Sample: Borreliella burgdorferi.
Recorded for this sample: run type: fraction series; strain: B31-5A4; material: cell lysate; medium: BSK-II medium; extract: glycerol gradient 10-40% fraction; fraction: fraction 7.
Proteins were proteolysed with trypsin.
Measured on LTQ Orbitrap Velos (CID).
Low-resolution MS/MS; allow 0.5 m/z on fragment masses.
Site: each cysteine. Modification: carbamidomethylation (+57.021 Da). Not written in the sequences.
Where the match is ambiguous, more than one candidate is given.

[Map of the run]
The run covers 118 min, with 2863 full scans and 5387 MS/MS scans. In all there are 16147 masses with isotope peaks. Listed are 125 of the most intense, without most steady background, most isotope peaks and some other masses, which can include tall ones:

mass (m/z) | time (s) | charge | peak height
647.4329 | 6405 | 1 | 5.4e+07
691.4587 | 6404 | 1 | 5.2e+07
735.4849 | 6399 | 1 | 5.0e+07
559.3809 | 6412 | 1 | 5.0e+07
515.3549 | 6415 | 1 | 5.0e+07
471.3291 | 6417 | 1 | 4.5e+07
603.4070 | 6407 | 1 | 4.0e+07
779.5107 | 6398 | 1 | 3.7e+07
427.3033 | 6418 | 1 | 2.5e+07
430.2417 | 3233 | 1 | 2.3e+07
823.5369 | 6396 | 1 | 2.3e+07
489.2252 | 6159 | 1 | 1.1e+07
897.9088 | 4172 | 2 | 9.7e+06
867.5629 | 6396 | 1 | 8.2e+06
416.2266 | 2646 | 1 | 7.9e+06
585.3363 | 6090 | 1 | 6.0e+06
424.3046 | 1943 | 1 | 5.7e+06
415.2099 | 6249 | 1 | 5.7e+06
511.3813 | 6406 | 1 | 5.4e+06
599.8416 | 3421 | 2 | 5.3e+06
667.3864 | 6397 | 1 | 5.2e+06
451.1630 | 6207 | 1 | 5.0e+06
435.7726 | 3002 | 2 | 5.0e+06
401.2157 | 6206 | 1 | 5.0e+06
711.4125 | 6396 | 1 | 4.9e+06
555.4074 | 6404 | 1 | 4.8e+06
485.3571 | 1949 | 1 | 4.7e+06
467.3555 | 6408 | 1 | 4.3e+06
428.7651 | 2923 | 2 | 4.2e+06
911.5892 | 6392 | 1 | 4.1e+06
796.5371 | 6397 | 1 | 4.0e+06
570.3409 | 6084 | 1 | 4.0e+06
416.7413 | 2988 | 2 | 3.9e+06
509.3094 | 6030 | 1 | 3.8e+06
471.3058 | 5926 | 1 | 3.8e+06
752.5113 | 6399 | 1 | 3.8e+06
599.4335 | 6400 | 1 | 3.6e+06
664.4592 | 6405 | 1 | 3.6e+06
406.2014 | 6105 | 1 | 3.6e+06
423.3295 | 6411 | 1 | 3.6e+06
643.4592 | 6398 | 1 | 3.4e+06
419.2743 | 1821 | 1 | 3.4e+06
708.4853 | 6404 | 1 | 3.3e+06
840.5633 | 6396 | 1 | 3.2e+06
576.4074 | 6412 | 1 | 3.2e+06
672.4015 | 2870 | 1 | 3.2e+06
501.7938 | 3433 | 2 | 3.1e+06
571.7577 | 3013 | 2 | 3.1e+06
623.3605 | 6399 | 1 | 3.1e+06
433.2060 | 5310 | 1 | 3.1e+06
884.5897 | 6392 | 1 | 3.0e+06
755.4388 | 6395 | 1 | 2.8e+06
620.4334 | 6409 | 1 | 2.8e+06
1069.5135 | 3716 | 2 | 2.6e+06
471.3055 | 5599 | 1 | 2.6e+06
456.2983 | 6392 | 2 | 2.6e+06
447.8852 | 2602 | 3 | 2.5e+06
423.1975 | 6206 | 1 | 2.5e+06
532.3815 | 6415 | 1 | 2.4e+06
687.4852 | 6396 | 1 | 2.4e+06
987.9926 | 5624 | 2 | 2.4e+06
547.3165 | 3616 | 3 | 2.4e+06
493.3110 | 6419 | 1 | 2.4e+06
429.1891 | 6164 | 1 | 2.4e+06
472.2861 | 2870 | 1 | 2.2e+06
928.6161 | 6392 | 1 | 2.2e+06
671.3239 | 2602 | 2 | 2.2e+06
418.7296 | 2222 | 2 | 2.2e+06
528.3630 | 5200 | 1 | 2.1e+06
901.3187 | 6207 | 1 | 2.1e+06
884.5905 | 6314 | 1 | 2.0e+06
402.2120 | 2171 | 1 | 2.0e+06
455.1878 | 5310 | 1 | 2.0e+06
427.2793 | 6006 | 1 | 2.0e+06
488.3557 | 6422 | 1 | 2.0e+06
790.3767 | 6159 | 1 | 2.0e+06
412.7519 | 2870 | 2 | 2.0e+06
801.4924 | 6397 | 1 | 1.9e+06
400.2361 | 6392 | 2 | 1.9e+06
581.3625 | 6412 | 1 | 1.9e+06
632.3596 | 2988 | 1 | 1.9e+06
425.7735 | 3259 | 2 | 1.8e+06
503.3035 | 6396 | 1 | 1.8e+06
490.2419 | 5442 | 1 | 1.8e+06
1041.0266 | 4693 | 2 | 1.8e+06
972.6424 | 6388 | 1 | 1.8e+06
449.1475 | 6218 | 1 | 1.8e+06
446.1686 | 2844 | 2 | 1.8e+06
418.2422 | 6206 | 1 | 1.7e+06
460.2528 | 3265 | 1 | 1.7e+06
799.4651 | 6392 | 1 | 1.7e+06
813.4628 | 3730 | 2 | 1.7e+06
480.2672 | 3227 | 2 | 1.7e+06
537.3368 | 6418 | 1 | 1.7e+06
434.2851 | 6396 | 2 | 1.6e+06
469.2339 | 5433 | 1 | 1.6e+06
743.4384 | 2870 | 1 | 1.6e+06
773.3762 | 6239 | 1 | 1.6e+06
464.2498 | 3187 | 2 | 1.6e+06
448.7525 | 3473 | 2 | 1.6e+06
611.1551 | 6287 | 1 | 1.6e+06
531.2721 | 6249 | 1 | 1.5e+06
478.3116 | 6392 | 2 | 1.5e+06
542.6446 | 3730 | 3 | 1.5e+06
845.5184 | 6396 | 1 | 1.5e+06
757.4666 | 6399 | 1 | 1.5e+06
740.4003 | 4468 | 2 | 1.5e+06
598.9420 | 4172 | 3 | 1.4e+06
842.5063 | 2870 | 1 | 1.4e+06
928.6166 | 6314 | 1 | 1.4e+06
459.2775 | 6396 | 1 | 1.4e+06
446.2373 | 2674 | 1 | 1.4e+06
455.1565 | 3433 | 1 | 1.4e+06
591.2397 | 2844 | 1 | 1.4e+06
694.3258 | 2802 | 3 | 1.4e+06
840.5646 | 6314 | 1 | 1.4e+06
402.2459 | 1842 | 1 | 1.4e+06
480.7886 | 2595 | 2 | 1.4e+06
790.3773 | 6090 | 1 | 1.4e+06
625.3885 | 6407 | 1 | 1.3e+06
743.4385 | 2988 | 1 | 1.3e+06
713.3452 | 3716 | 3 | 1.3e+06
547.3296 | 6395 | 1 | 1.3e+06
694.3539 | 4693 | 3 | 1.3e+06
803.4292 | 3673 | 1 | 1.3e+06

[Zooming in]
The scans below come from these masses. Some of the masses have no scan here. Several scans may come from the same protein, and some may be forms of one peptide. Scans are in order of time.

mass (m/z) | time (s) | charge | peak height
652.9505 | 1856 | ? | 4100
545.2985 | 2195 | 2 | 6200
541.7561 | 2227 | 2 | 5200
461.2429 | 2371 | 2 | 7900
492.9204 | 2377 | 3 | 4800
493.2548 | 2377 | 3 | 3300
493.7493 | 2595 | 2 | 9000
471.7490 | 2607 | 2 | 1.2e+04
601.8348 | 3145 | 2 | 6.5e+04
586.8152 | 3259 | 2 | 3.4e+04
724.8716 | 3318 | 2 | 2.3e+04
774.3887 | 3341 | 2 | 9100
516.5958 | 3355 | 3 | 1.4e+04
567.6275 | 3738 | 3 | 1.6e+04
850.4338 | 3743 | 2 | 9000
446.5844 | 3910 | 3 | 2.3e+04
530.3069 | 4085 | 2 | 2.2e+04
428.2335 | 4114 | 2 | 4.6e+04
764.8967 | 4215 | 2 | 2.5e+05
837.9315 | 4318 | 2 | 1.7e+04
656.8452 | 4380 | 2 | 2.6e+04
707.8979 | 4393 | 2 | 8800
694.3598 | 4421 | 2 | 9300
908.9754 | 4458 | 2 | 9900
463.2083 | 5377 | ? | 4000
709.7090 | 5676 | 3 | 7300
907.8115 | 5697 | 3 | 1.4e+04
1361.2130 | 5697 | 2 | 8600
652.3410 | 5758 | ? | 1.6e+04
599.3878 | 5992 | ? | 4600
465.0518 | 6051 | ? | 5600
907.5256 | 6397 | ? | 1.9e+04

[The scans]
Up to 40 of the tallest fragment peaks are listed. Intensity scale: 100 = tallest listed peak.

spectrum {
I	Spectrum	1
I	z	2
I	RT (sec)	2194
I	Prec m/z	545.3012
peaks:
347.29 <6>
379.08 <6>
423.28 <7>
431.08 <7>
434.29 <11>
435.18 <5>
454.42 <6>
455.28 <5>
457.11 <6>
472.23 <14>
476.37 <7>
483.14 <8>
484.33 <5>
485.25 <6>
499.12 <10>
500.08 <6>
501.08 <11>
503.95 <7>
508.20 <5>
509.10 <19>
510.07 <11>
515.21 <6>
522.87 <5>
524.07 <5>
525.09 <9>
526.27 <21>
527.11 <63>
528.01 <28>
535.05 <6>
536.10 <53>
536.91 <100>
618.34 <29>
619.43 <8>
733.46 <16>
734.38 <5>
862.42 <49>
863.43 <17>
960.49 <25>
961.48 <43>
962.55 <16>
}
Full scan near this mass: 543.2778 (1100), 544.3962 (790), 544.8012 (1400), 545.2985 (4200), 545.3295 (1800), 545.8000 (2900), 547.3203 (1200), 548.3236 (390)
Fragment ions: 347.29 [y3], 476.37 [y4], 960.49 [y8], 536.10 [precursor-H2O 2+]
Peptide: KNQIEELSK as its M+1 isotope
Match confidence: 65%
Next best: KN[Deamidated]QIEELSK (confidence 5%); anything else (confidence 30%)
A deamidated peptide is hard to tell from a heavier isotope of the unmodified one.
From: C4-type zinc ribbon domain-containing protein (BB_0713, O51655), if the peptide is right

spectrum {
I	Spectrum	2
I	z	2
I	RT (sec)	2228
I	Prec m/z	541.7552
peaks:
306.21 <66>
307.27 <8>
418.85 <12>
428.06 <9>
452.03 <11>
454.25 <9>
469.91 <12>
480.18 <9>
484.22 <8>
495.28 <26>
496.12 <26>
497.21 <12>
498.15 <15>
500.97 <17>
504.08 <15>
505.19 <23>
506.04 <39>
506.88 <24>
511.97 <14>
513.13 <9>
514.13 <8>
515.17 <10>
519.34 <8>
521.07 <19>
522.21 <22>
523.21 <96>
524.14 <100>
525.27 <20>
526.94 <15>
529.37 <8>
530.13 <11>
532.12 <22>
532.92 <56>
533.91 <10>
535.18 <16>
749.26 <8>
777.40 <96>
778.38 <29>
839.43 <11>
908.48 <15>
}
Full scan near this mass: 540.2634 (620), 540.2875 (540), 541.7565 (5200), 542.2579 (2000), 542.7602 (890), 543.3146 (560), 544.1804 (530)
Fragment ions: 306.21 [y2], 839.43 [y6], 777.40 [b6], 908.48 [b7], 484.22 [b4-NH3], 532.92 [precursor-H2O 2+], 778.38 [b6 isotope]
Peptide: SREQFEMR
Match confidence: 70%
Next best: anything else (confidence 30%)
From: Small ribosomal subunit protein uS10 (rpsJ, P94266), if the peptide is right

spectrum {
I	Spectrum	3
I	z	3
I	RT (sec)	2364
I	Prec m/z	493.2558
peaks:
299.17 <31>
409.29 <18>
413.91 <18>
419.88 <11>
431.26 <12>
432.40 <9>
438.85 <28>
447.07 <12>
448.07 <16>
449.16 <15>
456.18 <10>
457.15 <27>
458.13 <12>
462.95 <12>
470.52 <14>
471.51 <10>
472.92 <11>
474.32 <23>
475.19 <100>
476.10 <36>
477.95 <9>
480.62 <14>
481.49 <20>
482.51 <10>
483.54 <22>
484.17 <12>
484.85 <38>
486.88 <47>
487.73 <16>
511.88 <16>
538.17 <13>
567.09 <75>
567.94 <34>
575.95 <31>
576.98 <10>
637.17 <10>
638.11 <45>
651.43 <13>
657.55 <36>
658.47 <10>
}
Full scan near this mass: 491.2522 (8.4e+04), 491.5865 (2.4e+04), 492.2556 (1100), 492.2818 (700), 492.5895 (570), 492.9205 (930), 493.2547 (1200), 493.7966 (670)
Fragment ions: 409.29 [y3], 538.17 [y4], 651.43 [y5], 448.07 [y7 2+], 511.88 [y8 2+], 575.95 [y9 2+], 657.55 [y10 2+], 413.91 [b6 2+], 470.52 [b7 2+], 299.17 [a2 or y7 3+]
Peptide: YYQKKDLEAYR as its M+1 isotope
Match confidence: 99%
From: Small ribosomal subunit protein uS15 (rpsO, O51744)

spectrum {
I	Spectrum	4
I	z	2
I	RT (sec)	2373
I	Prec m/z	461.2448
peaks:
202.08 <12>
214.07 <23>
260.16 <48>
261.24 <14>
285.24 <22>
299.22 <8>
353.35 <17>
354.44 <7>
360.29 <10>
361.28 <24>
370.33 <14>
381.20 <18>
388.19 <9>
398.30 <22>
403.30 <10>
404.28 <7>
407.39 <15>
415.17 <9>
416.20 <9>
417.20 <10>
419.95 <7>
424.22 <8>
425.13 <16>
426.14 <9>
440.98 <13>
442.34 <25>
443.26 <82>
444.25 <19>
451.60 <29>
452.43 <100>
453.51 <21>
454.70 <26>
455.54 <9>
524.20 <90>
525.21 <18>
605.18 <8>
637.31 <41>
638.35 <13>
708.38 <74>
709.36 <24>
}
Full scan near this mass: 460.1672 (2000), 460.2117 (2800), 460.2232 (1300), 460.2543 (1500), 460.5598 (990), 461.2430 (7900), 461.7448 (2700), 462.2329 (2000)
Fragment ions: 361.28 [y3], 524.20 [y4], 637.31 [y5], 708.38 [y6], 214.07 [b2], 285.24 [b3], 398.30 [b4], 381.20 [b4-NH3], 452.43 [precursor-H2O 2+], 525.21 [y4 isotope], 638.35 [y5 isotope], 709.36 [y6 isotope]
Peptide: VNALYEGR
Match confidence: 95%
From: MoxR protein (moxR, Q44925)

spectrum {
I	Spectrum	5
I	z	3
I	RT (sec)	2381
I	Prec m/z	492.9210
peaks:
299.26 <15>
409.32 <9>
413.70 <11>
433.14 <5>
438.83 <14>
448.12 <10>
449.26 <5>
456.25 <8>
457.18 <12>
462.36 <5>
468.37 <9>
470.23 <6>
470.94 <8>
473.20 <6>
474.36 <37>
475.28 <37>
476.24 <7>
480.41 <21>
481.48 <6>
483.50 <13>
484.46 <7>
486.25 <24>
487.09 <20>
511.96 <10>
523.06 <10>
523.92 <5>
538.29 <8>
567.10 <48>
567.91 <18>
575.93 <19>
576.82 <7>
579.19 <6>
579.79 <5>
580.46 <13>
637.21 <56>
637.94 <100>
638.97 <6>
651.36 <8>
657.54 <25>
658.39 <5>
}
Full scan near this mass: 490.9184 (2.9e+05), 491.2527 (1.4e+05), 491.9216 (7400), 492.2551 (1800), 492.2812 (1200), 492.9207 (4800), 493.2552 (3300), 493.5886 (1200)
Fragment ions: 409.32 [y3], 538.29 [y4], 651.36 [y5], 448.12 [y7 2+], 511.96 [y8 2+], 575.93 [y9 2+], 657.54 [y10 2+], 413.70 [b6 2+], 470.23 [b7 2+], 299.26 [a2 or y7 3+], 438.83 [y10 3+ or y7-H2O 2+]
Peptide: YYQKKDLEAYR
Match confidence: 99%
From: Small ribosomal subunit protein uS15 (rpsO, O51744)

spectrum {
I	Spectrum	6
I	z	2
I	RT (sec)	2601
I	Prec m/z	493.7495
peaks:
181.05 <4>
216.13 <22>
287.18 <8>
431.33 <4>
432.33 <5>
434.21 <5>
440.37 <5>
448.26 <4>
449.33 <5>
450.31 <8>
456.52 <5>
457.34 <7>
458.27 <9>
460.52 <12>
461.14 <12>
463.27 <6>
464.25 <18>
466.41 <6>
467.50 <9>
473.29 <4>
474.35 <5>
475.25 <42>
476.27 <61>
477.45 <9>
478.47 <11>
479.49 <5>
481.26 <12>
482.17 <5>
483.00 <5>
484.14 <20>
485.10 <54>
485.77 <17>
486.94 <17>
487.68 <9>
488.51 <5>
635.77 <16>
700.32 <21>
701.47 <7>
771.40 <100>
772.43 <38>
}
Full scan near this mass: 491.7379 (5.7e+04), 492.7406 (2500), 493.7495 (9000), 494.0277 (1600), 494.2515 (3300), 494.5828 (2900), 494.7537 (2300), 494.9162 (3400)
Fragment ions: 700.32 [y5], 771.40 [y6], 216.13 [b2], 287.18 [b3], 432.33 [b4-H2O], 450.31 [b4 or y7 2+], 485.10 [precursor-H2O 2+], 701.47 [y5 isotope], 772.43 [y6 isotope]
Peptide: SQAYNYLK
Match confidence: 90%
From: Probable plasmid partition protein (Q8RKU4)

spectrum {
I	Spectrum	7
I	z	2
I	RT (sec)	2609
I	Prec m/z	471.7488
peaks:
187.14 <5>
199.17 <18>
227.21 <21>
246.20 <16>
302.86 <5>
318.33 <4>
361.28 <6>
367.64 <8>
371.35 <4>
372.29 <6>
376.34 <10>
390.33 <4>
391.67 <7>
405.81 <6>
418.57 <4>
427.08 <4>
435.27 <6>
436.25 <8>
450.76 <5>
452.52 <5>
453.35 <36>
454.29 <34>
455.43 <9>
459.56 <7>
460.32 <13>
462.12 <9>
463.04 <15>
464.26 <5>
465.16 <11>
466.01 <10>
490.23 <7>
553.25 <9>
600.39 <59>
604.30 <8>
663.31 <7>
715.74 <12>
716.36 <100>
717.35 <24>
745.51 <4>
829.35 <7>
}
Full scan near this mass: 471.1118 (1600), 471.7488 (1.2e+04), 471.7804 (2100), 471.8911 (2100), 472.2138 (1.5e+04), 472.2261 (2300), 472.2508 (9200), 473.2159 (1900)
Fragment ions: 716.36 [y5], 829.35 [y6], 227.21 [b2], 663.31 [b5-H2O], 199.17 [a2], 553.25 [y4 or b4], 463.04 [precursor-H2O 2+], 717.35 [y5 isotope]
Peptide: ILYYQDK
Match confidence: 95%
From: C4-type zinc ribbon domain-containing protein (BB_0713, O51655)

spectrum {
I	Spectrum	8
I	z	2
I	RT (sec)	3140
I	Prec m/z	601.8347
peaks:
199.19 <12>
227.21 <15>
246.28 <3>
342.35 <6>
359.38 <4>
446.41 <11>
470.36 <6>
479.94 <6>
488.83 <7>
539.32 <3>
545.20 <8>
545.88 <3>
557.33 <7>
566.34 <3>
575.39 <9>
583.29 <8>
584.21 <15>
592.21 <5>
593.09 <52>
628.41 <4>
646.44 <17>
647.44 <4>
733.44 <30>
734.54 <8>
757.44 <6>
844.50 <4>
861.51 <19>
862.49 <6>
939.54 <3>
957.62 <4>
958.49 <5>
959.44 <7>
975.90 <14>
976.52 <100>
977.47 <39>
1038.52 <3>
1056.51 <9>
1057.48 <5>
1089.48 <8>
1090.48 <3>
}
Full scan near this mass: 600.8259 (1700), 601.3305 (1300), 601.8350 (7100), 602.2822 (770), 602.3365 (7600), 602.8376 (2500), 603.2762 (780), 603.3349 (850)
Fragment ions: 246.28 [y2], 359.38 [y3], 446.41 [y4], 575.39 [y5], 646.44 [y6], 733.44 [y7], 861.51 [y8], 976.52 [y9], 488.83 [y9 2+], 1089.48 [y10], 227.21 [b2], 470.36 [b4], 757.44 [b7], 957.62 [b9], 1056.51 [b10], 958.49 [y9-H2O], 959.44 [y9-NH3], 539.32 [b5-H2O], 939.54 [b9-H2O], 1038.52 [b10-H2O], 199.19 [a2], 593.09 [precursor-H2O 2+], 647.44 [y6 isotope], 734.54 [y7 isotope], 862.49 [y8 isotope], 977.47 [y9 isotope], 1057.48 [b10 isotope], 1090.48 [y10 isotope]
Peptide: ILDQSAESIVK
Match confidence: 99%
From: Small ribosomal subunit protein uS10 (rpsJ, P94266)

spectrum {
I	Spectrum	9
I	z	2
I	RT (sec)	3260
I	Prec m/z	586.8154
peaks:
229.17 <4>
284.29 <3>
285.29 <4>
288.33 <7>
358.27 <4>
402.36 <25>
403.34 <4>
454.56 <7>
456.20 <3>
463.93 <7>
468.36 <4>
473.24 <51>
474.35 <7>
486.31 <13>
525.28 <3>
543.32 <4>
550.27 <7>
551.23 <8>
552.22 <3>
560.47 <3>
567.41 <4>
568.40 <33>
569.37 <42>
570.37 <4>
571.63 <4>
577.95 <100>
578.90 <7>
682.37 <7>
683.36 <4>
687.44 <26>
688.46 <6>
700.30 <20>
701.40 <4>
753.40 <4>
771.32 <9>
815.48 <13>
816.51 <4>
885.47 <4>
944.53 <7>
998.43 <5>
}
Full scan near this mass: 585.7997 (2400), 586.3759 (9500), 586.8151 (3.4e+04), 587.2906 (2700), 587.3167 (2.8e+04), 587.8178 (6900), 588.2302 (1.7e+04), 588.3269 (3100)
Fragment ions: 288.33 [y2], 402.36 [y3], 473.24 [y4], 687.44 [y6], 815.48 [y7], 944.53 [y8], 229.17 [b2], 358.27 [b3], 486.31 [b4], 700.30 [b6], 771.32 [b7], 885.47 [b8], 998.43 [b9], 456.20 [y4-NH3], 468.36 [b4-H2O], 682.37 [b6-H2O], 753.40 [b7-H2O], 569.37 [b5-H2O or y5-NH3], 577.95 [precursor-H2O 2+], 403.34 [y3 isotope], 474.35 [y4 isotope], 688.46 [y6 isotope], 701.40 [b6 isotope], 816.51 [y7 isotope]
Peptide: LDEQTLANIR
Match confidence: 99%
From: Oligopeptide permease homolog F (oppF, O31310)

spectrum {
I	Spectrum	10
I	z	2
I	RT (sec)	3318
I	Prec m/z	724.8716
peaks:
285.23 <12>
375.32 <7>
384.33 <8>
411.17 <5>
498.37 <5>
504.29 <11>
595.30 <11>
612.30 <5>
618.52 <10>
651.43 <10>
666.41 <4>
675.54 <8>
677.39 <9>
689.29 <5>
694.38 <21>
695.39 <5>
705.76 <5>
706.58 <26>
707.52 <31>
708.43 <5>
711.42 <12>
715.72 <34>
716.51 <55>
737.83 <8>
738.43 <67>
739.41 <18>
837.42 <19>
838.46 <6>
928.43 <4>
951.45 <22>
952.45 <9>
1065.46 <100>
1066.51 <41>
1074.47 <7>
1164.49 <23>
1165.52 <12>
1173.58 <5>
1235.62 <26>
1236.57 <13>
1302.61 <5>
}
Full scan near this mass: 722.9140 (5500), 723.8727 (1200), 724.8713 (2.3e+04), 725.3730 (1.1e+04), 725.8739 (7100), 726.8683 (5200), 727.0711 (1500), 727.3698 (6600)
Fragment ions: 375.32 [y3], 504.29 [y4], 651.43 [y5], 738.43 [y6], 837.42 [y7], 951.45 [y8], 1065.46 [y9], 1164.49 [y10], 1235.62 [y11], 618.52 [y11 2+], 675.54 [y12 2+], 285.23 [b3], 384.33 [b4], 498.37 [b5], 612.30 [b6], 711.42 [b7], 1074.47 [b10], 1173.58 [b11], 1302.61 [b12], 666.41 [y12-H2O 2+], 595.30 [b6-NH3], 694.38 [b7-NH3], 928.43 [b9-NH3], 715.72 [precursor-H2O 2+], 695.39 [b7-NH3 isotope], 739.41 [y6 isotope], 838.46 [y7 isotope], 952.45 [y8 isotope], 1066.51 [y9 isotope], 1165.52 [y10 isotope], 1236.57 [y11 isotope]
Peptide: VNAVNNVSFEVEK
Match confidence: 99%
From: Oligopeptide permease homolog F (oppF, O31310)

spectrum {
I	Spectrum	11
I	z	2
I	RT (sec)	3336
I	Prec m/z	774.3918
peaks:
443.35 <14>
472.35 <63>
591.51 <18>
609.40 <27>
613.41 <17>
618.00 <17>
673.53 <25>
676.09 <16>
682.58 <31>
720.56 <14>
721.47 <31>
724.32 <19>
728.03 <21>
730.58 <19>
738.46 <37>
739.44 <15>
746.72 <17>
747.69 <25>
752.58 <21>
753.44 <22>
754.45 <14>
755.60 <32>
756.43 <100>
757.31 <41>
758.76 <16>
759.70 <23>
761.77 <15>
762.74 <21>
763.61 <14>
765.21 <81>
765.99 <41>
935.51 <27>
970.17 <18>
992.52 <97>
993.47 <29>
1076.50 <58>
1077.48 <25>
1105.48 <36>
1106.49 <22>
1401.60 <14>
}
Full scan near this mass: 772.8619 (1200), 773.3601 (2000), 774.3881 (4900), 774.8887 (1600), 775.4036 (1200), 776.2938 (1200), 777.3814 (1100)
Fragment ions: 472.35 [y4], 609.40 [y5], 935.51 [y7], 992.52 [y8], 1105.48 [y9], 618.00 [y10 2+], 682.58 [y11 2+], 443.35 [b4], 613.41 [b6], 1076.50 [b9], 1401.60 [b12], 673.53 [y11-H2O 2+], 765.21 [precursor-H2O 2+], 993.47 [y8 isotope], 1077.48 [b9 isotope], 1106.49 [y9 isotope]
Peptide: AIEELGYYHPVEK
Match confidence: 99%
From: Small ribosomal subunit protein bS16 (rpsP, O51638)

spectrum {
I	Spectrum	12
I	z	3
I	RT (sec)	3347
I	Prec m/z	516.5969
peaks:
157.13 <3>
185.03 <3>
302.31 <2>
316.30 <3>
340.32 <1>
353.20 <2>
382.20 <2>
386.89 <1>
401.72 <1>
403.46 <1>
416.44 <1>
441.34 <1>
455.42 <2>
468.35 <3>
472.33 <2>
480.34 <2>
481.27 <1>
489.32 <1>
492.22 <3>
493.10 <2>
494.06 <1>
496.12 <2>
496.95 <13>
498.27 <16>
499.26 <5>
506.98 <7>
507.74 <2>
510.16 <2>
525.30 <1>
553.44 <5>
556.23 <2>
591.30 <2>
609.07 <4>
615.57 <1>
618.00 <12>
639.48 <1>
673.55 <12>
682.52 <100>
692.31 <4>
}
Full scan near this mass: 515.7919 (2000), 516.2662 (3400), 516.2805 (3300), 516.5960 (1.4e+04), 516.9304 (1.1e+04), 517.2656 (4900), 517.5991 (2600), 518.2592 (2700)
Fragment ions: 468.35 [y7 2+], 496.95 [y8 2+], 553.44 [y9 2+], 618.00 [y10 2+], 682.52 [y11 2+], 185.03 [b2], 673.55 [y11-H2O 2+], 692.31 [b12-H2O 2+], 157.13 [a2]
Peptide: AIEELGYYHPVEK
Match confidence: 99%
From: Small ribosomal subunit protein bS16 (rpsP, O51638)

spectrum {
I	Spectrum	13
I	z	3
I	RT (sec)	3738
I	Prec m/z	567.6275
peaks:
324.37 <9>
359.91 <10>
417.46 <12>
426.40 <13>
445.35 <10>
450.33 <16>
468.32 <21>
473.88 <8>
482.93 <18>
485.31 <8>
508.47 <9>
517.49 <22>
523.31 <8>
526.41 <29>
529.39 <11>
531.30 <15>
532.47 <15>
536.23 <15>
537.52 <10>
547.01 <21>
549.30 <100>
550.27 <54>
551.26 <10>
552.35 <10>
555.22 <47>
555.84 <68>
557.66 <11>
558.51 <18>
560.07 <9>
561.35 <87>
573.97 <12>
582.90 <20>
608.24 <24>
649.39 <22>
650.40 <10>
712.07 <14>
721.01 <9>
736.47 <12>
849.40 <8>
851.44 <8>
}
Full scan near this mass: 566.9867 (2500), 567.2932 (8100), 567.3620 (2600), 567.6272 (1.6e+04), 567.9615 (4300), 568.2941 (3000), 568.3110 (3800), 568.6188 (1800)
Fragment ions: 450.33 [y4], 608.24 [y6], 851.44 [y8], 426.40 [y8 2+], 526.41 [y10 2+], 582.90 [y11 2+], 721.01 [y13 2+], 536.23 [b4], 649.39 [b5], 849.40 [b7], 547.01 [b9 2+], 473.88 [b8-H2O 2+ or y9-H2O 2+], 482.93 [y9 2+ or b8 2+], 736.47 [b6 or y7], 561.35 [precursor-H2O 3+], 650.40 [b5 isotope]
Peptide: MKYILSIDQGTTSSR as its M+1 isotope
Match confidence: 99%
From: Glycerol kinase (glpK, O51257)

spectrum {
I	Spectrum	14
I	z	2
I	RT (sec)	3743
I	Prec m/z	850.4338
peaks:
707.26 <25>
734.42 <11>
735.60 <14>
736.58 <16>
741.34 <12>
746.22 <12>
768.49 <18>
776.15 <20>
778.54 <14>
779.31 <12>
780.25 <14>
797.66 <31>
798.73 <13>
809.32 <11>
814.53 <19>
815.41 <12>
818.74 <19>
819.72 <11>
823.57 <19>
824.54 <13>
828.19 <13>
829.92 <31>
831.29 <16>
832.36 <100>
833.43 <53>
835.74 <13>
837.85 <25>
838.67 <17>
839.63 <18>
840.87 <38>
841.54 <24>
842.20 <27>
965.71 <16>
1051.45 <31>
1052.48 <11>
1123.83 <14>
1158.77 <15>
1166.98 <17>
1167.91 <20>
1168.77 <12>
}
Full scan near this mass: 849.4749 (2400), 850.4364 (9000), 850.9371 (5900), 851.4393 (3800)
Fragment ions: 1051.45 [y10], 736.58 [b6 or y7], 841.54 [precursor-H2O 2+], 1052.48 [y10 isotope]
Peptide: MKYILSIDQGTTSSR
Match confidence: 60%
Next best: anything else (confidence 40%)
From: Glycerol kinase (glpK, O51257), if the peptide is right

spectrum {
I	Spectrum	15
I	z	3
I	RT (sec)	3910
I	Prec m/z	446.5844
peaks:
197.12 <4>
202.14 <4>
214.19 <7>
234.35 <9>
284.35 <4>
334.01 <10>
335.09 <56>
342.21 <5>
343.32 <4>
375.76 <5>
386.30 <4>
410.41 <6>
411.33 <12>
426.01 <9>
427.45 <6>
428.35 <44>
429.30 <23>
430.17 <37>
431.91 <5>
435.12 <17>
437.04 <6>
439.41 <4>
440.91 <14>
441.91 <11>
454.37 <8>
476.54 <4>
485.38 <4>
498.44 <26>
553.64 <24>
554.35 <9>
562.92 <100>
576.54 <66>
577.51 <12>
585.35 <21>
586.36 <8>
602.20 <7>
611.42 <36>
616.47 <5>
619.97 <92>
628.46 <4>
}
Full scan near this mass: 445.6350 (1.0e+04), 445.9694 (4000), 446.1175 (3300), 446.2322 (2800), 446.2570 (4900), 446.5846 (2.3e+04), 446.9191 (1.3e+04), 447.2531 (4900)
Fragment ions: 284.35 [y2], 454.37 [y4], 334.01 [y6 2+], 498.44 [y9 2+], 562.92 [y10 2+], 619.97 [y11 2+], 214.19 [b2], 197.12 [b2-NH3], 440.91 [precursor-H2O 3+]
Peptide: VNELTDIVGLHK
Match confidence: 99%
From: Oligopeptide permease homolog F (oppF, O31310)

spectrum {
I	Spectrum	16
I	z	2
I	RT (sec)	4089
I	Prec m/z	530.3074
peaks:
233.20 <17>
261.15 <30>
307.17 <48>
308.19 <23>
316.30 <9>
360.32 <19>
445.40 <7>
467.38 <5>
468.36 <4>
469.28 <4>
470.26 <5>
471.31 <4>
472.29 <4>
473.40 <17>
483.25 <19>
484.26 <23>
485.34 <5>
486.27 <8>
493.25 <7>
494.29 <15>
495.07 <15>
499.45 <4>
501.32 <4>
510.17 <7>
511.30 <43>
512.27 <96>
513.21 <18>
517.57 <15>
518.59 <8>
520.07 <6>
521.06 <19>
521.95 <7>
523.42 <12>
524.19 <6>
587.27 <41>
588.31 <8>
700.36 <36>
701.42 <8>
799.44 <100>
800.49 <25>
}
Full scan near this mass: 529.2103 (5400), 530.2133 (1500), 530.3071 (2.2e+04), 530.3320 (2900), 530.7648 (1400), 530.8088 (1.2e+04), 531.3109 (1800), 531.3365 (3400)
Fragment ions: 587.27 [y5], 700.36 [y6], 799.44 [y7], 261.15 [b2], 360.32 [b3], 473.40 [b4], 472.29 [y4-H2O], 233.20 [a2], 445.40 [a4], 588.31 [y5 isotope], 701.42 [y6 isotope], 800.49 [y7 isotope]
Peptide: IFVLPEDVK
Match confidence: 90%
From: MoxR protein (moxR, Q44925)

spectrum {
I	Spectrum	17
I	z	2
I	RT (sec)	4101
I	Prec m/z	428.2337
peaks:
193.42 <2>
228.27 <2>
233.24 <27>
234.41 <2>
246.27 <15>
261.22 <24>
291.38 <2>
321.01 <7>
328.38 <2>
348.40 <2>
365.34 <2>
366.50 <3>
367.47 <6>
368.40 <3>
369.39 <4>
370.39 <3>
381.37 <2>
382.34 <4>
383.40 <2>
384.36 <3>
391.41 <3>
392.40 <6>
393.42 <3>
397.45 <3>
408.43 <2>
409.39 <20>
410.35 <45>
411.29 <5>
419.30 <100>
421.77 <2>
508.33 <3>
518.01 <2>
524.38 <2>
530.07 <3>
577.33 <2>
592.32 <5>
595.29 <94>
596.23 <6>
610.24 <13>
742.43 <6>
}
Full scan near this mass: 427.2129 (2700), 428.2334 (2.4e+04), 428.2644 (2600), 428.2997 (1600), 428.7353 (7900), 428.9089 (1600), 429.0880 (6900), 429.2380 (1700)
Fragment ions: 246.27 [y2], 508.33 [y4], 595.29 [y5], 742.43 [y6], 261.22 [b2], 610.24 [b5], 228.27 [y2-H2O], 577.33 [y5-H2O], 592.32 [b5-H2O], 233.24 [a2], 419.30 [precursor-H2O 2+], 596.23 [y5 isotope]
Peptide: LFSFDVK
Match confidence: 90%
From: Small ribosomal subunit protein uS10 (rpsJ, P94266)

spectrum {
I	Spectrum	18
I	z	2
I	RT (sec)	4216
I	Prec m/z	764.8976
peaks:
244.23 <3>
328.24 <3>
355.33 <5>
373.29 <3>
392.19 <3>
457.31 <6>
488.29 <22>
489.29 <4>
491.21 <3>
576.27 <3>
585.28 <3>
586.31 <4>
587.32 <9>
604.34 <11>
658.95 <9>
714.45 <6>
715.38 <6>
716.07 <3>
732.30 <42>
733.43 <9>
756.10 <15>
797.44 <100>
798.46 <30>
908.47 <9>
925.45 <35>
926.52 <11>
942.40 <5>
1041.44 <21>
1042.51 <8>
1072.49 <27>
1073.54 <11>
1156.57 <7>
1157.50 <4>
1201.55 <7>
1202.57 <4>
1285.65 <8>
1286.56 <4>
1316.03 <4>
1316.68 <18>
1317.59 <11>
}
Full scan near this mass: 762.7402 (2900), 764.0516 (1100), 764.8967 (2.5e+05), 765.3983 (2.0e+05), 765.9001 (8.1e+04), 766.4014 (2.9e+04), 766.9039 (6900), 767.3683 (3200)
Fragment ions: 587.32 [y5], 585.28 [b5], 714.45 [b6], 942.40 [b8], 797.44 [y7-H2O], 925.45 [b8-NH3], 756.10 [precursor-H2O 2+], 798.46 [y7-H2O isotope], 926.52 [b8-NH3 isotope]
Peptide: RVLSEEIDPDVEK
Match confidence: 30%
Next best: anything else (confidence 70%)
From: Probable plasmid partition protein (Q8RKU4), if the peptide is right

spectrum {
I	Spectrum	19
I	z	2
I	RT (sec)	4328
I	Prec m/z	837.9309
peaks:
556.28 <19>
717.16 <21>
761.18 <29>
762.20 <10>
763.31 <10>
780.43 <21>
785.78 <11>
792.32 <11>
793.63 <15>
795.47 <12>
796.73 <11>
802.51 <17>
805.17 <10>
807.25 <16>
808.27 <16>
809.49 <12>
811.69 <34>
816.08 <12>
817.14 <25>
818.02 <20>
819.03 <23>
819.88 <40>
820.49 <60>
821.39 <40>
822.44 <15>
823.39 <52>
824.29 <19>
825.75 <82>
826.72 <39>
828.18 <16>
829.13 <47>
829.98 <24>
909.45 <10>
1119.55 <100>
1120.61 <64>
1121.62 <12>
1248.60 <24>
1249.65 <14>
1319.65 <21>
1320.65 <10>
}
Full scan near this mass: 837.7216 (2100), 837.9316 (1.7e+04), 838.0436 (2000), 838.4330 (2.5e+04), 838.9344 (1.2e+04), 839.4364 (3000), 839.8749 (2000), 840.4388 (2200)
Fragment ions: 780.43 [y6], 909.45 [y7], 1119.55 [y9], 1248.60 [y10], 1319.65 [y11], 556.28 [b5], 763.31 [y6-NH3], 829.13 [precursor-H2O 2+], 1120.61 [y9 isotope], 1249.65 [y10 isotope], 1320.65 [y11 isotope]
Peptide: EIIAEPLEIYNENK
Match confidence: 90%
From: Oligopeptide permease homolog F (oppF, O31310)

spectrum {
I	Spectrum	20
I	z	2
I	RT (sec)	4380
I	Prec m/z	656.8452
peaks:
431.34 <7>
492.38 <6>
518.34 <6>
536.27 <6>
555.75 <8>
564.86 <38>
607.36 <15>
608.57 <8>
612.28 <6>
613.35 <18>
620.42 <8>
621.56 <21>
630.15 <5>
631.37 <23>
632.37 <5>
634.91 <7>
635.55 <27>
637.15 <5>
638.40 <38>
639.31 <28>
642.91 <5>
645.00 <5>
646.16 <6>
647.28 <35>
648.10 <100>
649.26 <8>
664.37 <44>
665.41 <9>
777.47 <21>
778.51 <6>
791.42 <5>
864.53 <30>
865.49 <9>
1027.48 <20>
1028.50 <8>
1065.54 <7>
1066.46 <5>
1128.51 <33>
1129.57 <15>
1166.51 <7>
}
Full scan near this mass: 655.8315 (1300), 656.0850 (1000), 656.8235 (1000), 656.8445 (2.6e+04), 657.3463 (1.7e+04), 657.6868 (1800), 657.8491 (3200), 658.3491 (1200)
Fragment ions: 492.38 [y4], 607.36 [y5], 664.37 [y6], 777.47 [y7], 864.53 [y8], 1027.48 [y9], 1128.51 [y10], 564.86 [y10 2+], 621.56 [y11 2+], 536.27 [b5], 1065.54 [b10], 1166.51 [b11], 431.34 [b4-H2O], 518.34 [b5-H2O], 631.37 [b6-H2O], 648.10 [precursor-H2O 2+], 665.41 [y6 isotope], 778.51 [y7 isotope], 865.49 [y8 isotope], 1028.50 [y9 isotope], 1066.46 [b10 isotope], 1129.57 [y10 isotope]
Peptide: AITYSIGDMLTK
Match confidence: 99%
From: Small ribosomal subunit protein uS8 (rpsH, O51445)

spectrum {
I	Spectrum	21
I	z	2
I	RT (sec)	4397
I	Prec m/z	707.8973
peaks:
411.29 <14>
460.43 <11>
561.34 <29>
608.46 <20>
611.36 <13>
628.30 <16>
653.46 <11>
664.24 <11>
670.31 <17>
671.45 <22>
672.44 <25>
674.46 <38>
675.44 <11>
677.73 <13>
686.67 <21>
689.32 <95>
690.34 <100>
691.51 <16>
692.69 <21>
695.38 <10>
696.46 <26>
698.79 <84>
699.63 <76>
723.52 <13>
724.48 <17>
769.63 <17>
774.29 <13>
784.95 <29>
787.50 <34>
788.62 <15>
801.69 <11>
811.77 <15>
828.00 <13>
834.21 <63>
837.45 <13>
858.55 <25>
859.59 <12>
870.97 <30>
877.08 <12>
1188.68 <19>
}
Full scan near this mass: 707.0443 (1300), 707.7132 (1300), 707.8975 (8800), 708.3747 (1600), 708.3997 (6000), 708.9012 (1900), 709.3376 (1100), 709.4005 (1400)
Fragment ions: 460.43 [y4], 561.34 [y5], 674.46 [y6], 787.50 [y7], 858.55 [y8], 1188.68 [y11], 628.30 [b6], 611.36 [b6-NH3], 723.52 [b7-H2O], 724.48 [b7-NH3], 837.45 [b8-NH3], 698.79 [precursor-H2O 2+], 675.44 [y6 isotope], 788.62 [y7 isotope], 859.59 [y8 isotope]
Peptide: ILDNTAIITDLGR
Match confidence: 99%
From: Metallophosphoesterase (BB_0471, O51427)

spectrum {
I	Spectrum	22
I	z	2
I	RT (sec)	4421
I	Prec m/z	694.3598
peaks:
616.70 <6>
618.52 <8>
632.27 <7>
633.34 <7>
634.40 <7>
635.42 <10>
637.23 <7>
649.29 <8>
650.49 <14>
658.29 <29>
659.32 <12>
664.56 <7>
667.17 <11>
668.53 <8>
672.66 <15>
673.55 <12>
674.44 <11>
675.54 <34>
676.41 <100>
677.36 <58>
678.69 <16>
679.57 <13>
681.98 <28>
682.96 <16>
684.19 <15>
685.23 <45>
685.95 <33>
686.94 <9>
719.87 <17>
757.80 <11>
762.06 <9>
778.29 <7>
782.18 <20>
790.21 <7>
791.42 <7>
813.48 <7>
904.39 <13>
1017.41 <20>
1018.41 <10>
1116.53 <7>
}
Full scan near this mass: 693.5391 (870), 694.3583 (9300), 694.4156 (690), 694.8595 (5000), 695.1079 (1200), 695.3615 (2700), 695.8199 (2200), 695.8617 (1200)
Fragment ions: 904.39 [y8], 1017.41 [y9], 1116.53 [y10], 685.23 [precursor-H2O 2+], 1018.41 [y9 isotope]
Peptide: TGLVLDSYFSGTK
Match confidence: 90%
From: Glycerol kinase (glpK, O51257)

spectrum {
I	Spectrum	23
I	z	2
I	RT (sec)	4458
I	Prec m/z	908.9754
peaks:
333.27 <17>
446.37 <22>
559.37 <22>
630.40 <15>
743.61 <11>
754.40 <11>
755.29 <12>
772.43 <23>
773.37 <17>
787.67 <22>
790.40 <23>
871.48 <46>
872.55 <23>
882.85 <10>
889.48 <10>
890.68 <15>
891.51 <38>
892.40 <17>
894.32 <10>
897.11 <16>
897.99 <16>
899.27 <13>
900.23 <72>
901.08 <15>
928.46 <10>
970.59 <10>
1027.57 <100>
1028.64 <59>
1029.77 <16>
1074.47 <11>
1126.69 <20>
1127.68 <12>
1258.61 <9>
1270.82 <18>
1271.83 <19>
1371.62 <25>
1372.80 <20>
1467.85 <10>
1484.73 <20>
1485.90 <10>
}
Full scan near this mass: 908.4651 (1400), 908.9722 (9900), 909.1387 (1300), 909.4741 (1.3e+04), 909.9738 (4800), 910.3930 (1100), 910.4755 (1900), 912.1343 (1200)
Fragment ions: 333.27 [y3], 446.37 [y4], 559.37 [y5], 630.40 [y6], 743.61 [y7], 871.48 [y8], 970.59 [y9], 1027.57 [y10], 1126.69 [y11], 1270.82 [y13], 787.67 [y16 2+], 790.40 [b8], 1074.47 [b11], 1258.61 [b13], 1484.73 [b15], 772.43 [b8-H2O], 928.46 [b10-H2O], 1467.85 [b15-NH3], 1371.62 [b14 or y14], 900.23 [precursor-H2O 2+], 872.55 [y8 isotope], 1028.64 [y10 isotope], 1127.68 [y11 isotope], 1485.90 [b15 isotope]
Peptide: NESDTGSVGVQIALITGR
Match confidence: 99%
From: Small ribosomal subunit protein uS15 (rpsO, O51744)

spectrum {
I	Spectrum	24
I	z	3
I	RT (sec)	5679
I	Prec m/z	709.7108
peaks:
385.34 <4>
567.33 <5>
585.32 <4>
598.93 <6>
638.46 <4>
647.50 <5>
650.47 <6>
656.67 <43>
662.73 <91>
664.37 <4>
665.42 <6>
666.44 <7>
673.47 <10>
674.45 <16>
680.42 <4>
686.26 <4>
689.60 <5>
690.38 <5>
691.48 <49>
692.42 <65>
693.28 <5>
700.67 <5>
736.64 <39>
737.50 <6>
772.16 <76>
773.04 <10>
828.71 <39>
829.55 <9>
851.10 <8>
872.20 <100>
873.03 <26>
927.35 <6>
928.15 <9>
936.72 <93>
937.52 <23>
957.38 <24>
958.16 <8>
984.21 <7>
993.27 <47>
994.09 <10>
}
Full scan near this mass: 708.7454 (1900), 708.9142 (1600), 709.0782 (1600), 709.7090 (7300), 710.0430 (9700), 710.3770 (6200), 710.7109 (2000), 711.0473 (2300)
Fragment ions: 598.93 [y10 2+], 736.64 [y12 2+], 772.16 [y13 2+], 828.71 [y14 2+], 872.20 [y15 2+], 936.72 [y16 2+], 993.27 [y17 2+], 385.34 [b4], 585.32 [b6], 567.33 [b6-H2O], 638.46 [b7-H2O], 662.73 [y11 2+ or y17 3+]
Peptide: AALESIAFQSFDILNTMKK
Match confidence: 90%
From: Glycerol kinase (glpK, O51257)

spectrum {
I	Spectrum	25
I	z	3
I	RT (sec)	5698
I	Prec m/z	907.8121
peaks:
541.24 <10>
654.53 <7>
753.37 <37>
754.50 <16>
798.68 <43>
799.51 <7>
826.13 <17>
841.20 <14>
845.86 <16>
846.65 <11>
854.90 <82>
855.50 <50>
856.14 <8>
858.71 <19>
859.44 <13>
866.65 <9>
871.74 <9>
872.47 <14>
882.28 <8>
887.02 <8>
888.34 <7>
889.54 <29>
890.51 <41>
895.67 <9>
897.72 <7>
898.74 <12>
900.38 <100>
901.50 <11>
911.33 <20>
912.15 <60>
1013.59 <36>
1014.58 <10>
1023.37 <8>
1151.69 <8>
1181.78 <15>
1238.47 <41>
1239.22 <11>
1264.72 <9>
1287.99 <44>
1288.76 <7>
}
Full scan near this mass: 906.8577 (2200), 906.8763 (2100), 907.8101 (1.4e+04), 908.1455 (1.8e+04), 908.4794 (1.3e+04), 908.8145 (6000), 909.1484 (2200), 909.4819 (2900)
Fragment ions: 900.38 [y9], 1013.59 [y10], 1151.69 [b9], 1264.72 [b10], 798.68 [b13 2+], 854.90 [b14 2+], 911.33 [b15 2+], 1181.78 [b21 2+], 1238.47 [b22 2+], 1287.99 [b23 2+], 845.86 [b14-H2O 2+], 1023.37 [b8 or b18-H2O 2+], 901.50 [y9 isotope], 1014.58 [y10 isotope]
Peptide: ILYYQDKVQISDEIIPGSLADLVE
Match confidence: 90%
From: C4-type zinc ribbon domain-containing protein (BB_0713, O51655)

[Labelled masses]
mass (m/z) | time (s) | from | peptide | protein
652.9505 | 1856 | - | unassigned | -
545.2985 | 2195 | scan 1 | KNQIEELSK as its M+1 isotope (uncertain) | C4-type zinc ribbon domain-containing protein (O51655), if the peptide is right
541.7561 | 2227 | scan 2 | SREQFEMR (uncertain) | rpsJ, if the peptide is right
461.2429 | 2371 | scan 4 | VNALYEGR | moxR
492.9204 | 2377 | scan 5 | YYQKKDLEAYR | rpsO
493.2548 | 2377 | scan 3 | YYQKKDLEAYR as its M+1 isotope | rpsO
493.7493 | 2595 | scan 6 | SQAYNYLK | Probable plasmid partition protein (Q8RKU4)
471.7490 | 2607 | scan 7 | ILYYQDK | C4-type zinc ribbon domain-containing protein (O51655)
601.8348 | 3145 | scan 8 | ILDQSAESIVK | rpsJ
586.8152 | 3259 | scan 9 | LDEQTLANIR | oppF
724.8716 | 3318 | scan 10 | VNAVNNVSFEVEK | oppF
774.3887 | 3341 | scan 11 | AIEELGYYHPVEK | rpsP
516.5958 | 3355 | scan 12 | AIEELGYYHPVEK | rpsP
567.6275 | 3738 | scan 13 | MKYILSIDQGTTSSR as its M+1 isotope | glpK
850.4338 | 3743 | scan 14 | MKYILSIDQGTTSSR (uncertain) | glpK, if the peptide is right
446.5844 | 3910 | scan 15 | VNELTDIVGLHK | oppF
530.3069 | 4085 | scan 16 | IFVLPEDVK | moxR
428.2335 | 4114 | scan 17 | LFSFDVK | rpsJ
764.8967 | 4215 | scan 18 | RVLSEEIDPDVEK (only a guess) | Probable plasmid partition protein (Q8RKU4), if the peptide is right
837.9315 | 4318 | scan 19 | EIIAEPLEIYNENK | oppF
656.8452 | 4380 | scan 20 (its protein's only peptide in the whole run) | AITYSIGDMLTK | rpsH (rests on one peptide)
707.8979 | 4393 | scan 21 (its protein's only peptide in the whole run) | ILDNTAIITDLGR | Metallophosphoesterase (O51427) (rests on one peptide)
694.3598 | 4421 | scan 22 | TGLVLDSYFSGTK | glpK
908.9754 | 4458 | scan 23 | NESDTGSVGVQIALITGR | rpsO
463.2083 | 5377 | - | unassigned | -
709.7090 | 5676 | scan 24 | AALESIAFQSFDILNTMKK | glpK
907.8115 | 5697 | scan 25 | ILYYQDKVQISDEIIPGSLADLVE | C4-type zinc ribbon domain-containing protein (O51655)
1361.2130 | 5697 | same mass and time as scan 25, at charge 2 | ILYYQDKVQISDEIIPGSLADLVE | C4-type zinc ribbon domain-containing protein (O51655)
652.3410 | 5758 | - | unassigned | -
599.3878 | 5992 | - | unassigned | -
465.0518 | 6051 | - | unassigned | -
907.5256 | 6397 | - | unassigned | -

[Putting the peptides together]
- Scans 3, 5 and 23: 2 peptides of Small ribosomal subunit protein uS15 (rpsO, O51744). These scans cover residues 17-34 and 68-78 of its 88 residues.
- Scans 4 and 16: 2 peptides of MoxR protein (moxR, Q44925). These scans cover residues 275-291 of its 329 residues.
- Scans 7 and 25: 2 peptides of C4-type zinc ribbon domain-containing protein (BB_0713, O51655). These scans cover residues 229-252 of its 252 residues. Scan 1 may belong here too.
- Scans 8 and 17: 2 peptides of Small ribosomal subunit protein uS10 (rpsJ, P94266). These scans cover residues 11-28 of its 103 residues. Scan 2 may belong here too.
- Scans 9, 10, 15 and 19: 4 peptides of Oligopeptide permease homolog F (oppF, O31310). These scans cover residues 33-45, 118-131, 144-155 and 283-292 of its 323 residues.
- Scans 13, 22 and 24: 3 peptides of Glycerol kinase (glpK, O51257). These scans cover residues 1-15, 126-138 and 376-394 of its 501 residues. Scan 14 may belong here too.